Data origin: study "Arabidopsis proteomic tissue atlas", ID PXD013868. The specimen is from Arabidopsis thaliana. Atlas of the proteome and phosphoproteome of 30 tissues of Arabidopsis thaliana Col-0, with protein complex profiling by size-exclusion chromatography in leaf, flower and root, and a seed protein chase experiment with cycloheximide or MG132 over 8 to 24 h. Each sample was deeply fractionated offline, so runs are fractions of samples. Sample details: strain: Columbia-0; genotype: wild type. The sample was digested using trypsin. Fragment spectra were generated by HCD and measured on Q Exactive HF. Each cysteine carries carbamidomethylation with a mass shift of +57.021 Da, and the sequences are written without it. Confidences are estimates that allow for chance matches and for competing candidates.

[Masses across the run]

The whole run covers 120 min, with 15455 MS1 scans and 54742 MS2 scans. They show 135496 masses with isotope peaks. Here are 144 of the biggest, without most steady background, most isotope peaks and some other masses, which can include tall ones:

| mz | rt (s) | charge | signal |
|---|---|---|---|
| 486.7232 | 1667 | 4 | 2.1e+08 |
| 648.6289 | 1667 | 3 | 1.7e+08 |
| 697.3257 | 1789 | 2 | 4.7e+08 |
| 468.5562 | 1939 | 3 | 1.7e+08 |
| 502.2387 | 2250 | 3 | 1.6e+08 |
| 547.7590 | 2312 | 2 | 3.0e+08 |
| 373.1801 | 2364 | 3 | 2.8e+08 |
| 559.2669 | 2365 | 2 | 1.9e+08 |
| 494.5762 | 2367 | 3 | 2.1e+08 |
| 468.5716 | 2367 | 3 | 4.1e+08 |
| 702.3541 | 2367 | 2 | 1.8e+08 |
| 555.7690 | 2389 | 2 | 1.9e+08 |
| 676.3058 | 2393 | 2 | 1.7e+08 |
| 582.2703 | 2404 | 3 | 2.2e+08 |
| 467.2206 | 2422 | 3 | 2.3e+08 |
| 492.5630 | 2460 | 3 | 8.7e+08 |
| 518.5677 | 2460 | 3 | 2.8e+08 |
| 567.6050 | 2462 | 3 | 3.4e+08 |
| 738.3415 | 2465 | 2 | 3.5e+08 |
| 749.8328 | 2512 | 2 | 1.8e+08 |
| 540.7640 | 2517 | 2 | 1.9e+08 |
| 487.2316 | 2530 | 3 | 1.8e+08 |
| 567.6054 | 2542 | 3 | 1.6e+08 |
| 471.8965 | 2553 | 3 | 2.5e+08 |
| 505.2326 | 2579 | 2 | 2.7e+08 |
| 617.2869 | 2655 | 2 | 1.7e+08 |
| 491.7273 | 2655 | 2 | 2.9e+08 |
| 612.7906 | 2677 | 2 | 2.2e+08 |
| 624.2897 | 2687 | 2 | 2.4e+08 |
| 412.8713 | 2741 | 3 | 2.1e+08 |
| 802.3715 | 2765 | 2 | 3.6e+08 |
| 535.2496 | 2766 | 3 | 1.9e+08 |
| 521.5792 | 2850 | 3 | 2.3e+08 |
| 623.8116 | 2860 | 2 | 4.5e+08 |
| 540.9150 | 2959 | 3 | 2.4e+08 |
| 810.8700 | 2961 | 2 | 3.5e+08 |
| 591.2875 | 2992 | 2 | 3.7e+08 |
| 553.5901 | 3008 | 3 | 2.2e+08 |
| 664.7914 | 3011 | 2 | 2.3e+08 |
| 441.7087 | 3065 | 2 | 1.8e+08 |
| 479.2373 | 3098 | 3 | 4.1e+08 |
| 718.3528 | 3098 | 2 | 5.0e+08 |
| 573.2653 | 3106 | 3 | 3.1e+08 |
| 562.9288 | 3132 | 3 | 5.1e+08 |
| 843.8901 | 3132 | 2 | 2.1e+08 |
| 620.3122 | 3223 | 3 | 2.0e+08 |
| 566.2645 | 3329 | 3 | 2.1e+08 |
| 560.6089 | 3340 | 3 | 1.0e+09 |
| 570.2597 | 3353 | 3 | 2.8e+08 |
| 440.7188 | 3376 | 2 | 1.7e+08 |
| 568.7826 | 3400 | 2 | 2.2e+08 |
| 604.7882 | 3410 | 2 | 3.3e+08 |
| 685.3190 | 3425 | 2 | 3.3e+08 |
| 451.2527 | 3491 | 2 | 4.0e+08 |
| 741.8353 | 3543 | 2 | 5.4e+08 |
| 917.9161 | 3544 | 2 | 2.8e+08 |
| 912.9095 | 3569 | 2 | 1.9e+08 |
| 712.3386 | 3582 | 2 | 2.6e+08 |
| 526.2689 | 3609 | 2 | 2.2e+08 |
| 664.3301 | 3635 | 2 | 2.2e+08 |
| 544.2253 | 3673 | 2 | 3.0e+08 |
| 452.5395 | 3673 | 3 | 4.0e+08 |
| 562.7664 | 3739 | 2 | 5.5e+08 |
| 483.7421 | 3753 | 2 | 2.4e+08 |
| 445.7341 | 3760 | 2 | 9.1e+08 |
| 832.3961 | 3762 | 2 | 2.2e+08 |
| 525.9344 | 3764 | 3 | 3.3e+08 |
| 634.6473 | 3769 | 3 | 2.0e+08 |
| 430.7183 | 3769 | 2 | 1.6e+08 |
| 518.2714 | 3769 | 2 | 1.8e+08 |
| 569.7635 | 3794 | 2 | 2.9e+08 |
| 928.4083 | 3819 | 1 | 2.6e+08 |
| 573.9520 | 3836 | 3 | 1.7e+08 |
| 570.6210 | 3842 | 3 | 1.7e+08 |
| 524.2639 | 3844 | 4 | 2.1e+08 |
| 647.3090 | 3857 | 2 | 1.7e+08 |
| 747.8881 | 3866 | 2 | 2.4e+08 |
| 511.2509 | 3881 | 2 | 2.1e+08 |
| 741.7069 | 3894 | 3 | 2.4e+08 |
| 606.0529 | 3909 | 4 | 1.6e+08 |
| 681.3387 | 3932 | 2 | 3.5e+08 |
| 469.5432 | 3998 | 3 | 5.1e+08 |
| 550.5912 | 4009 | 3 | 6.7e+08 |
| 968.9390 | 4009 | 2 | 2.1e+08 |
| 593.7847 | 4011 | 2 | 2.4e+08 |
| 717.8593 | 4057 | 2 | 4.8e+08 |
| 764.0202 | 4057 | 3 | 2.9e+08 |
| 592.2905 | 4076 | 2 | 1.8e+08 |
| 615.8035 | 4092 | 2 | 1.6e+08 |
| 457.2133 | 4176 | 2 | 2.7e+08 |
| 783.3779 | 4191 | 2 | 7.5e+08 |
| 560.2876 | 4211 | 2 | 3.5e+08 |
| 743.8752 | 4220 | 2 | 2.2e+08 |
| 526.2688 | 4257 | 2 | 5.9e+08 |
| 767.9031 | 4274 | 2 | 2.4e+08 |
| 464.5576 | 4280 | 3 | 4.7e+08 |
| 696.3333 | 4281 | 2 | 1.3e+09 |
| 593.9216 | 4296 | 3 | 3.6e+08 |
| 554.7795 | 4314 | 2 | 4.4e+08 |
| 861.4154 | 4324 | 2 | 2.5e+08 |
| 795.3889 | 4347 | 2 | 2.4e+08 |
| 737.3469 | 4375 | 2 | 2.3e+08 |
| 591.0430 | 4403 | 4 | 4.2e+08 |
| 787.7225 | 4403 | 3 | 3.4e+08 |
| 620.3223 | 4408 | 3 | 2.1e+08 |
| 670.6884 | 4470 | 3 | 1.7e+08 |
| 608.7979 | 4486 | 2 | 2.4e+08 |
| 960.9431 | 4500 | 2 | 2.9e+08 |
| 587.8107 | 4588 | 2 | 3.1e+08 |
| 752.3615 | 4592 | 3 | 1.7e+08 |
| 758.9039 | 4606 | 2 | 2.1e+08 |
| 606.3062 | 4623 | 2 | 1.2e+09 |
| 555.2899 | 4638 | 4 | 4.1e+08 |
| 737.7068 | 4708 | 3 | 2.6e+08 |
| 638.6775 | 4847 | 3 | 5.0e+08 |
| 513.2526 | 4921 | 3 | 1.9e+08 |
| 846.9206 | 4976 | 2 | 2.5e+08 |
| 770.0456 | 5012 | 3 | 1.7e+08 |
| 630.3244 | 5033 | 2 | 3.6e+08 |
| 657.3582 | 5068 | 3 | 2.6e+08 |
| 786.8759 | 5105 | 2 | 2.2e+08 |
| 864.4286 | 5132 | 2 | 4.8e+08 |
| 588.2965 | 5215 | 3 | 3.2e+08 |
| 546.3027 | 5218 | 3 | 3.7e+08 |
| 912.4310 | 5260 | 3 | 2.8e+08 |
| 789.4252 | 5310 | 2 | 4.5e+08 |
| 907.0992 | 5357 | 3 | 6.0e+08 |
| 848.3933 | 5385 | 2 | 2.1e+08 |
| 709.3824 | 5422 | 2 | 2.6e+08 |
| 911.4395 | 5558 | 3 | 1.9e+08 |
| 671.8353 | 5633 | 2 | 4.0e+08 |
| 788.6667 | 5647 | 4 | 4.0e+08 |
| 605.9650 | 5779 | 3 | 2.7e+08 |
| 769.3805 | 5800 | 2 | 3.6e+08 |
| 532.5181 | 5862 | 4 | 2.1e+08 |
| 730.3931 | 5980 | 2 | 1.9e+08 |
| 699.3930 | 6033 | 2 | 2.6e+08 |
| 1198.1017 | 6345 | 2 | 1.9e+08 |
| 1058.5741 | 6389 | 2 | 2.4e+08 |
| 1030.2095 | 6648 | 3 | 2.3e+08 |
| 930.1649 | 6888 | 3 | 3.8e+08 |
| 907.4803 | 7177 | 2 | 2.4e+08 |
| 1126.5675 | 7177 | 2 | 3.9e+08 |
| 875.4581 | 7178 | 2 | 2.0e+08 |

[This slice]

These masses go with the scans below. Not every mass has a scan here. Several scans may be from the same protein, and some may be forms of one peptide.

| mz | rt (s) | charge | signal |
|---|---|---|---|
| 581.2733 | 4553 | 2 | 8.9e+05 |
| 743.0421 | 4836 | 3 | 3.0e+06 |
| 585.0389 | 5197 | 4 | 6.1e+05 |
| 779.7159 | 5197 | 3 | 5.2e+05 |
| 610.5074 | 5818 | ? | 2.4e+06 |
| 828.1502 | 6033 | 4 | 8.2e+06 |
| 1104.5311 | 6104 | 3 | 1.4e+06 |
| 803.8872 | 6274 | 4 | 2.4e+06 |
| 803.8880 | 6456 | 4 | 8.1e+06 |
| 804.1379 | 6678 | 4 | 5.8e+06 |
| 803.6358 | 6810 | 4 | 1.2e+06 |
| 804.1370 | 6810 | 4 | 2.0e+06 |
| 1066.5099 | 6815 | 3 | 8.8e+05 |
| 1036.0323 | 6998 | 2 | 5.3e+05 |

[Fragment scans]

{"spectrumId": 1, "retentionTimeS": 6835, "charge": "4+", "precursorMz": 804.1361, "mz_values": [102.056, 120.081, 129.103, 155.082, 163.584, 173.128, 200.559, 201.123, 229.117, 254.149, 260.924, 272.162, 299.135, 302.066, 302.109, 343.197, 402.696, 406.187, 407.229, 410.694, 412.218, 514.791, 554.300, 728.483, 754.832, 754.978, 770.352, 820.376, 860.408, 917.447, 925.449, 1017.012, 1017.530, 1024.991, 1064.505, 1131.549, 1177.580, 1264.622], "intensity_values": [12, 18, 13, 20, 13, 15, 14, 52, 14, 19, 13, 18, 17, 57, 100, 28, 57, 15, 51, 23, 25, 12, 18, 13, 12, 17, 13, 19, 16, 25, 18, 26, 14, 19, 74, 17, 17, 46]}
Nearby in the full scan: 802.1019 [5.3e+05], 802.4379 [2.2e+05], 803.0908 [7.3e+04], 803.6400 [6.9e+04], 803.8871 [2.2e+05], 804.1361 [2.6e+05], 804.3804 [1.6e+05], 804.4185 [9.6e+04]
Assigned peaks: y3 = 406.19, y7 = 820.38, y7++ = 410.69, b3 = 343.20, b15++ = 860.41, b18++ = 1017.01, b23-H2O++ = 1264.62, imm. E = 102.06, imm. F = 120.08
Plausible peptides: {"VKDMSQADFGRLELELAEVEMPGLM[Oxidation]ACR picked at isotope +2": 0.40, "VKDMSQADFGRLELELAEVEM[Oxidation]PGLMACR picked at isotope +2": 0.05, "VKDMSQ[Deamidated]ADFGRLELELAEVEMPGLM[Oxidation]ACR picked at isotope +1": 0.05}
Protein: Adenosylhomocysteinase 1 (SAHH1, O23255), if the peptide is right

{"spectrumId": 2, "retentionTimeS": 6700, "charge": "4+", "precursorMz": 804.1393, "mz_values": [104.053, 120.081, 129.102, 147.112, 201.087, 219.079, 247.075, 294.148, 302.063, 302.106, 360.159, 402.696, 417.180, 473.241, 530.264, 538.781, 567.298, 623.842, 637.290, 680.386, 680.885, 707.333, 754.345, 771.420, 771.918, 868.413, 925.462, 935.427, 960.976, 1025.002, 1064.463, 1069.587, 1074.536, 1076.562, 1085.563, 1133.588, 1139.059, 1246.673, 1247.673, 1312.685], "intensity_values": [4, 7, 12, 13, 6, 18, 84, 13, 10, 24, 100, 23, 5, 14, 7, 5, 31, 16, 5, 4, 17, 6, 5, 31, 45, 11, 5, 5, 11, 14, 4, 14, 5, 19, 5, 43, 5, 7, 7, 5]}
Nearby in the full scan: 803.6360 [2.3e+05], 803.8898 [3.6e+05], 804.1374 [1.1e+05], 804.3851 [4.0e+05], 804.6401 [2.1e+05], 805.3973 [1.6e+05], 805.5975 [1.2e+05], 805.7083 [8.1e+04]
Assigned peaks: y6 = 707.33, y7++ = 402.70, y8 = 935.43, y9 = 1064.46, b15++ = 868.41, b18++ = 1025.00, b19++ = 1074.54, b20++ = 1139.06, imm. M = 104.05, imm. F = 120.08
Plausible peptides: {"VKDM[Oxidation]SQADFGRLELELAEVEMPGLMACR picked at isotope +2": 0.60}
Protein: Adenosylhomocysteinase 1 (SAHH1, O23255), if the peptide is right

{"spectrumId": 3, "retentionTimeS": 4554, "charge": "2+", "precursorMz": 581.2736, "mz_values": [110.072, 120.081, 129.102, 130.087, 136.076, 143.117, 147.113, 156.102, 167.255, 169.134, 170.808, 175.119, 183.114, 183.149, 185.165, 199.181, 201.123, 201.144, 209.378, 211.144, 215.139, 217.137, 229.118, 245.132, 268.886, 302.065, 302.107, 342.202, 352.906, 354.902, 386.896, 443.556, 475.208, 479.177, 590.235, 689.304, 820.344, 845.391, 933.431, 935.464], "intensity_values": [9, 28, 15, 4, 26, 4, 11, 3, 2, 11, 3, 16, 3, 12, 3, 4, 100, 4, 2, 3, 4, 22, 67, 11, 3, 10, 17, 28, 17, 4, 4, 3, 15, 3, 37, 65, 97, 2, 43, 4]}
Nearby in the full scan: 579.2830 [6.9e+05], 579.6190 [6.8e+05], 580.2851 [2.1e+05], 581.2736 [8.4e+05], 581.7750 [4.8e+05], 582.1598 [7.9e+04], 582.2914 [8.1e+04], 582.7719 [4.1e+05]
Assigned peaks: y1 = 175.12, y3 = 475.21, y4 = 590.24, y5 = 689.30, y6 = 820.34, y7 = 933.43, b2 = 229.12, b3 = 342.20, a2 = 201.12, int(IM-CO) = 217.14, int(IM) = 245.13, imm. H = 110.07
Plausible peptides: {"DIIMVDH[Oxidation]M[Oxidation]R": 0.90}
Protein: Adenosylhomocysteinase 1 (SAHH1, O23255) (or a close relative)

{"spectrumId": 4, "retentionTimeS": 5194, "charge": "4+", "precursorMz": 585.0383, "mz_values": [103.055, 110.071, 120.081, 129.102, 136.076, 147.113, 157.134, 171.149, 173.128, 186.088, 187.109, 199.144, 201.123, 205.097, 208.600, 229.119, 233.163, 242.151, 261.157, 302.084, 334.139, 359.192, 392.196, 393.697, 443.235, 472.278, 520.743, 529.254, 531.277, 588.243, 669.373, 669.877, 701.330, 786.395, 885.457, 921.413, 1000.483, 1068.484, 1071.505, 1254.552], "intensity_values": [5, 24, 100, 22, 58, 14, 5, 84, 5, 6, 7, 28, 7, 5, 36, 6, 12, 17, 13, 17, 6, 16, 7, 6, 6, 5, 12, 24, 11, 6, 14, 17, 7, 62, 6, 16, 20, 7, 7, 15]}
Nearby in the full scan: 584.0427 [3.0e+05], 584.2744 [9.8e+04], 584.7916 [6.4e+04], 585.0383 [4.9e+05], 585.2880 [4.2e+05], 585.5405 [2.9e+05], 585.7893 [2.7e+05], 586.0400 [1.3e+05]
Assigned peaks: y1 = 147.11, y2 = 261.16, y3 = 392.20, y4 = 529.25, y7 = 786.40, y8 = 885.46, y8++ = 443.24, y9 = 1000.48, y10 = 1071.51, b2 = 199.14, b7++ = 393.70, y1-H2O = 129.10, a2 = 171.15, int(SL-CO) = 173.13, int(SL) = 201.12, int(GF) = 205.10, int(FAD) = 334.14, imm. H = 110.07, imm. F = 120.08, imm. Y = 136.08
Plausible peptides: {"VVFTDHSLYGFADVGSIHMNK": 0.99}
Protein: Phosphatidylinositol N-acetylglucosaminyltransferase subunit A (PIGA, Q94BX4)

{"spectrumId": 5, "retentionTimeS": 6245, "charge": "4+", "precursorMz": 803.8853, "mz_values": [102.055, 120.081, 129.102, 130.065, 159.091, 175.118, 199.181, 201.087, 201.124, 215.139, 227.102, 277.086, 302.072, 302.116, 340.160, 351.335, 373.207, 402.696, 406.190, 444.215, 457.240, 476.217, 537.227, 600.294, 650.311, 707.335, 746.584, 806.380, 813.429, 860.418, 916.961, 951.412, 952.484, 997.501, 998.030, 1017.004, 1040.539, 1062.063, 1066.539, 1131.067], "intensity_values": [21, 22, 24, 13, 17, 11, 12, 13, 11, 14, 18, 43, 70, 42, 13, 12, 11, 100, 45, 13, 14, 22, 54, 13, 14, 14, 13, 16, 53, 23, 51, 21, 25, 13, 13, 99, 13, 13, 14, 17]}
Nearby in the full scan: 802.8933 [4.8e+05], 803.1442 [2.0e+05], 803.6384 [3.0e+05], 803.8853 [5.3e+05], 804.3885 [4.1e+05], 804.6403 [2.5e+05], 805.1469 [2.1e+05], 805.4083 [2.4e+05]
Assigned peaks: y1 = 175.12, y3 = 406.19, y4 = 537.23, y5 = 650.31, y6 = 707.34, y7++ = 402.70, y8 = 951.41, y8++ = 476.22, b15++ = 860.42, b16++ = 916.96, b17++ = 952.48, b18++ = 1017.00, b19++ = 1066.54, b20++ = 1131.07, y8-CH4SO++ = 444.22, int(AE) = 201.09, int(EM[Oxidation]) = 277.09, int(M[Oxidation]PG) = 302.12, imm. E = 102.06, imm. F = 120.08
Plausible peptides: {"VKDMSQADFGRLELELAEVEM[Oxidation]PGLMACR picked at isotope +1": 0.90}
Protein: Adenosylhomocysteinase 1 (SAHH1, O23255)

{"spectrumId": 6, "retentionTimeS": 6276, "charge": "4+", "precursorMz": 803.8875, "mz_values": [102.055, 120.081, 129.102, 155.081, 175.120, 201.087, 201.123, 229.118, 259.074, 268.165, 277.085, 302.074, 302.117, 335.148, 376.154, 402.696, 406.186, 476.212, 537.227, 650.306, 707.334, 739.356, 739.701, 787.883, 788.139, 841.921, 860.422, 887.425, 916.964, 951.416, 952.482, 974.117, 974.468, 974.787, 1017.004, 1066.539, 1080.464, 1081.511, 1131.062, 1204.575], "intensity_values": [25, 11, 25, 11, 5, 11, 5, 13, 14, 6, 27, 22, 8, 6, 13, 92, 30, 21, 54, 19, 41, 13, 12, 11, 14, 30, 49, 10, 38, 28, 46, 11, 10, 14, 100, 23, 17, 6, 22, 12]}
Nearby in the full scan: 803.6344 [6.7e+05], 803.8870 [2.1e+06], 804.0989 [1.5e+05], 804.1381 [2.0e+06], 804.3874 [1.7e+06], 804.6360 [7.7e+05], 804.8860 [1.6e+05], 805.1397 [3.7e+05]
Assigned peaks: y1 = 175.12, y2 = 335.15, y3 = 406.19, y4 = 537.23, y5 = 650.31, y6 = 707.33, y7++ = 402.70, y8 = 951.42, y8++ = 476.21, y9 = 1080.46, b13++ = 739.36, b15++ = 860.42, b16++ = 916.96, b17++ = 952.48, b18++ = 1017.00, b19++ = 1066.54, b20++ = 1131.06, b21++ = 1204.58, y8-CH4SO = 887.43, int(PG) = 155.08, int(AE) = 201.09, int(EV-CO) = 201.12, int(EV) = 229.12, int(EM[Oxidation]-H2O) = 259.07, int(PGL) = 268.17, int(EM[Oxidation]) = 277.09, int(M[Oxidation]PG) = 302.12, int(VEM[Oxidation]) = 376.15, imm. E = 102.06, imm. F = 120.08
Plausible peptides: {"VKDMSQADFGRLELELAEVEM[Oxidation]PGLMACR picked at isotope +1": 0.98}
Protein: Adenosylhomocysteinase 1 (SAHH1, O23255)

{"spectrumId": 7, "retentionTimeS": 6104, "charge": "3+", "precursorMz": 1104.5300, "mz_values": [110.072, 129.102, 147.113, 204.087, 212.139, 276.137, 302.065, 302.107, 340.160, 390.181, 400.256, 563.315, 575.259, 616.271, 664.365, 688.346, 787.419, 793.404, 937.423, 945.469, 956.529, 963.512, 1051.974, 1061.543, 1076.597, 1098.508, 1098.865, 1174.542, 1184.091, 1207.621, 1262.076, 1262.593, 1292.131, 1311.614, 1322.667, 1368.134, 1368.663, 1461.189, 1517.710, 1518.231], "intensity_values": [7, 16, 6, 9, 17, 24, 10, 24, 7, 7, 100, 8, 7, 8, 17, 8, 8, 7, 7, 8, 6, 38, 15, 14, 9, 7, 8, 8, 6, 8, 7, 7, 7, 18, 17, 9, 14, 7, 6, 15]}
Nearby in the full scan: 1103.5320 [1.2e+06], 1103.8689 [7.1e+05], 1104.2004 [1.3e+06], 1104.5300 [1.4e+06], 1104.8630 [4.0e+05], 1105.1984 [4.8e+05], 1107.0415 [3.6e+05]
Assigned peaks: y1 = 147.11, y4 = 400.26, y5 = 563.32, y6 = 664.37, y7 = 793.40, y9 = 963.51, y10 = 1076.60, y11 = 1207.62, y12 = 1322.67, y22++ = 1262.08, y23++ = 1311.61, y24++ = 1368.13, y27++ = 1517.71, b2 = 276.14, b3 = 390.18, b5 = 575.26, b6 = 688.35, b7 = 787.42, b12 = 1368.66, b18++ = 1051.97, y1-H2O = 129.10, b2-CH4SO = 212.14, imm. H = 110.07
Plausible peptides: {"M[Oxidation]KNNAIVCNIGHFDN[Deamidated]EIDMLGLETYPGVK picked at isotope +2": 0.80, "M[Oxidation]KNNAIVCN[Deamidated]IGHFDNEIDMLGLETYPGVK picked at isotope +2": 0.10}
Protein: Adenosylhomocysteinase 1 (SAHH1, O23255) (or a close relative)

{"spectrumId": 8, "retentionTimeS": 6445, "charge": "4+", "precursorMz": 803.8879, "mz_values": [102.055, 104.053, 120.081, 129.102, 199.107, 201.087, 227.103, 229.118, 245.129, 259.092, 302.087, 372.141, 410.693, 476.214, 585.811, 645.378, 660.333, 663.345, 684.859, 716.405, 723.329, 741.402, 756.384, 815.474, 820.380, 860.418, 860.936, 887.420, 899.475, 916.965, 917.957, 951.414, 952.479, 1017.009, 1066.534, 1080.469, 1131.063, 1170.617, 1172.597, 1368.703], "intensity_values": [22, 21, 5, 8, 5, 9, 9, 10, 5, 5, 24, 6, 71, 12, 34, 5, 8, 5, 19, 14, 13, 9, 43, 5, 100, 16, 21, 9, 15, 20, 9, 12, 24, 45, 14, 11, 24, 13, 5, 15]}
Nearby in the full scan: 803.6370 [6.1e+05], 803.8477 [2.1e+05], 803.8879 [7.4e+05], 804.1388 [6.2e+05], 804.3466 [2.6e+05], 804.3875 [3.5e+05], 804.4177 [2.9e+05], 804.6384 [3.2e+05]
Assigned peaks: y6 = 723.33, y7 = 820.38, y7++ = 410.69, y8 = 951.41, y8++ = 476.21, y9 = 1080.47, b15++ = 860.42, b16++ = 916.97, b17++ = 952.48, b18++ = 1017.01, b19++ = 1066.53, b20++ = 1131.06, y7-CH4SO = 756.38, y8-CH4SO = 887.42, int(AE) = 201.09, int(EV) = 229.12, imm. E = 102.06, imm. M = 104.05, imm. F = 120.08
Plausible peptides: {"VKDMSQADFGRLELELAEVEMPGLM[Oxidation]ACR picked at isotope +1": 0.90}
Protein: Adenosylhomocysteinase 1 (SAHH1, O23255)

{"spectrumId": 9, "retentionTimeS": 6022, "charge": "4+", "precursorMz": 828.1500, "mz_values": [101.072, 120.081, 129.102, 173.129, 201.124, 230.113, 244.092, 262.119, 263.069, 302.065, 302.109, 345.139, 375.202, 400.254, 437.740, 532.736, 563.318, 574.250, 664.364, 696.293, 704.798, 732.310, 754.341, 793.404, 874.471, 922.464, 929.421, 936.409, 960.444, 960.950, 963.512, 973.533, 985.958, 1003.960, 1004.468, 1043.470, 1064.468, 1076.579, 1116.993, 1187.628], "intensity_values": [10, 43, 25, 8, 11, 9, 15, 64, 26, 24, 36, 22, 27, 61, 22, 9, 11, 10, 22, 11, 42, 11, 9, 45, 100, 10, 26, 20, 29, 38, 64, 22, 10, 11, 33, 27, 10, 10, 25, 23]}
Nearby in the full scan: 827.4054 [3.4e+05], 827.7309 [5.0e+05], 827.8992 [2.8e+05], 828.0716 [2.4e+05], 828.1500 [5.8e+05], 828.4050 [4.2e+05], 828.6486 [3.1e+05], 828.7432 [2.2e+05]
Assigned peaks: y4 = 400.25, y5 = 563.32, y6 = 664.36, y7 = 793.40, y9 = 963.51, b16++ = 929.42, b17++ = 985.96, b18++ = 1043.47, b19++ = 1116.99, y1-H2O = 129.10, imm. F = 120.08
Plausible peptides: {"MKNNAIVCNIGHFDNEIDM[Oxidation]LGLETYPGVK picked at isotope +1": 0.90}
Protein: Adenosylhomocysteinase 1 (SAHH1, O23255) (or a close relative)

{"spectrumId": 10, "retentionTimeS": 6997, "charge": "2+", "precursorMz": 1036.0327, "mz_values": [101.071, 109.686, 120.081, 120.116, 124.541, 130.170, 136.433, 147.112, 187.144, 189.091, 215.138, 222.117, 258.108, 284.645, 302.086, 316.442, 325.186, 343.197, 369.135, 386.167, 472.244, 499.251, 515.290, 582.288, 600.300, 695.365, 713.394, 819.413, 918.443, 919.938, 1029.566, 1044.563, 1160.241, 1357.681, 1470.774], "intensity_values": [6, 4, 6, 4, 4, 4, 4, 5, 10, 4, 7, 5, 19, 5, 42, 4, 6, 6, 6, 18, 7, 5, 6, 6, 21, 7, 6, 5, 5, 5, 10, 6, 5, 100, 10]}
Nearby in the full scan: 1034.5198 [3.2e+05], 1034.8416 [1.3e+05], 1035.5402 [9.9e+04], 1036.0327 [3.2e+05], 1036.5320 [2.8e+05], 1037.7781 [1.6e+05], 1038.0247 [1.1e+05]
Assigned peaks: y6 = 819.41, y11 = 1357.68, y12 = 1470.77, b2 = 215.14, b3 = 343.20, b4 = 472.24, b5 = 600.30, b6 = 713.39, y15-NH3++ = 919.94, b3-H2O = 325.19, b5-H2O = 582.29, b6-H2O = 695.37, a2 = 187.14, int(QE) = 258.11, int(QEQ) = 386.17, int(IQEQ) = 499.25, imm. Q = 101.07
Plausible peptides: {"TIQEQLPNDLVEEILCR picked at isotope +1": 0.90}
Protein: F-box protein ETP2 (ETP2, Q9LJ74)

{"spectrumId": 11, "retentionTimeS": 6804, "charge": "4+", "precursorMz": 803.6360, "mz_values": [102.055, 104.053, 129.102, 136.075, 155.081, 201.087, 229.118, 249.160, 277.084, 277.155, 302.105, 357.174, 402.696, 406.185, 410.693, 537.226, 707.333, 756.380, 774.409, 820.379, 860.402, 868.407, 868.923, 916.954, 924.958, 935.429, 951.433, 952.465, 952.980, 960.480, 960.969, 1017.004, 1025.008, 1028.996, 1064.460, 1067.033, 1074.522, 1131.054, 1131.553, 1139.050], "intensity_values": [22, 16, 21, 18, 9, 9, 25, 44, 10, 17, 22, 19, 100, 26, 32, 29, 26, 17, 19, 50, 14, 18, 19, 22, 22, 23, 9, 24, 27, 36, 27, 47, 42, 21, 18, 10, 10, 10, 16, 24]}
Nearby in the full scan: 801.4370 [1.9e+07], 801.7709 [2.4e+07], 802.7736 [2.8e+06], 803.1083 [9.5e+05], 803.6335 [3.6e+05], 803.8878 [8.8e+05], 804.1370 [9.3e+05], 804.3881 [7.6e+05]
Assigned peaks: y3 = 406.19, y4 = 537.23, y6 = 707.33, y7++ = 402.70, y8 = 935.43, y9 = 1064.46, b15++ = 868.41, b16++ = 924.96, b17++ = 960.48, b18++ = 1025.01, b19++ = 1074.52, b20++ = 1139.05, int(PG) = 155.08, int(AE) = 201.09, int(EV) = 229.12, imm. E = 102.06, imm. M = 104.05
Plausible peptides: {"VKDM[Oxidation]SQADFGRLELELAEVEMPGLMACR": 0.90}
Protein: Adenosylhomocysteinase 1 (SAHH1, O23255)

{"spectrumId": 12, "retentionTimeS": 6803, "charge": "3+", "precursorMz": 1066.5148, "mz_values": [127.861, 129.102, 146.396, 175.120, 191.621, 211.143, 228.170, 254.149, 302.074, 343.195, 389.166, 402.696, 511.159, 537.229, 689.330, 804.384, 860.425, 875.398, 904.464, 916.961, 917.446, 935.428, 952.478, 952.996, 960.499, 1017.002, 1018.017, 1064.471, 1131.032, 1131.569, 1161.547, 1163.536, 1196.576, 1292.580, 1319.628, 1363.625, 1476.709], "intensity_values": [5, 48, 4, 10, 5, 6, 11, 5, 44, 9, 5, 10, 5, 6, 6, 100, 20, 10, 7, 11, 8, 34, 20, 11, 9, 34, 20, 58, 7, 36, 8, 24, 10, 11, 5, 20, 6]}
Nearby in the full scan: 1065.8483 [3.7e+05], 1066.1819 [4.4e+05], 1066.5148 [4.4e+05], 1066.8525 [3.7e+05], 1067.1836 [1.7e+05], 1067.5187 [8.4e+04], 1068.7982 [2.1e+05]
Assigned peaks: y1 = 175.12, y4 = 537.23, y7 = 804.38, y7++ = 402.70, y8 = 935.43, y9 = 1064.47, y10 = 1163.54, y11 = 1292.58, y12 = 1363.63, y13 = 1476.71, b2 = 228.17, b3 = 343.20, b6 = 689.33, b8 = 875.40, b15++ = 860.43, b16++ = 916.96, b17++ = 952.48, b18++ = 1017.00, b21++ = 1196.58, y3-NH3 = 389.17, b2-NH3 = 211.14
Plausible peptides: {"VKDMSQADFGRLELELAEVEMPGLMACR picked at isotope +2": 0.90}
Protein: Adenosylhomocysteinase 1 (SAHH1, O23255)

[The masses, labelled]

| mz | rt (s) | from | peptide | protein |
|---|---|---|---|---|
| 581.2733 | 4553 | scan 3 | DIIMVDH[Oxidation]M[Oxidation]R | SAHH1 (or a close relative) |
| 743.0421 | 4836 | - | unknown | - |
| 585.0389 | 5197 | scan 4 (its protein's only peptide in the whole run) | VVFTDHSLYGFADVGSIHMNK | PIGA (rests on one peptide) |
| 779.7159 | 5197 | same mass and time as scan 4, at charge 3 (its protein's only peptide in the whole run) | VVFTDHSLYGFADVGSIHMNK | PIGA (rests on one peptide) |
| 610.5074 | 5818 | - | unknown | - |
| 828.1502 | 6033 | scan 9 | MKNNAIVCNIGHFDNEIDM[Oxidation]LGLETYPGVK picked at isotope +1 | SAHH1 (or a close relative) |
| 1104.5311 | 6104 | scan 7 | M[Oxidation]KNNAIVCNIGHFDN[Deamidated]EIDMLGLETYPGVK picked at isotope +2 (uncertain) | SAHH1 (or a close relative) |
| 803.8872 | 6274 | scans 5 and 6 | VKDMSQADFGRLELELAEVEM[Oxidation]PGLMACR picked at isotope +1 | SAHH1 |
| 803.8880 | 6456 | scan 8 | VKDMSQADFGRLELELAEVEMPGLM[Oxidation]ACR picked at isotope +1 | SAHH1 |
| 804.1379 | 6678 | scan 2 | VKDM[Oxidation]SQADFGRLELELAEVEMPGLMACR picked at isotope +2 (uncertain) | SAHH1, if the peptide is right |
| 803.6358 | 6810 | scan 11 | VKDM[Oxidation]SQADFGRLELELAEVEMPGLMACR | SAHH1 |
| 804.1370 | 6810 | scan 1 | VKDMSQADFGRLELELAEVEMPGLM[Oxidation]ACR picked at isotope +2 (only a guess) | SAHH1, if the peptide is right |
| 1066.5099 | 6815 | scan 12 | VKDMSQADFGRLELELAEVEMPGLMACR picked at isotope +2 | SAHH1 |
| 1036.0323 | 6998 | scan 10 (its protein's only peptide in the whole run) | TIQEQLPNDLVEEILCR picked at isotope +1 | ETP2 (rests on one peptide) |

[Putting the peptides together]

- Scans 3, 5, 6, 7, 8, 9, 11 and 12: 3 peptides of Adenosylhomocysteinase 1 (SAHH1, O23255). These scans cover residues 16-43, 329-337 and 339-367 of its 485 residues. 2 of the peptides could also come from a close relative. Scans 1 and 2 may belong here too.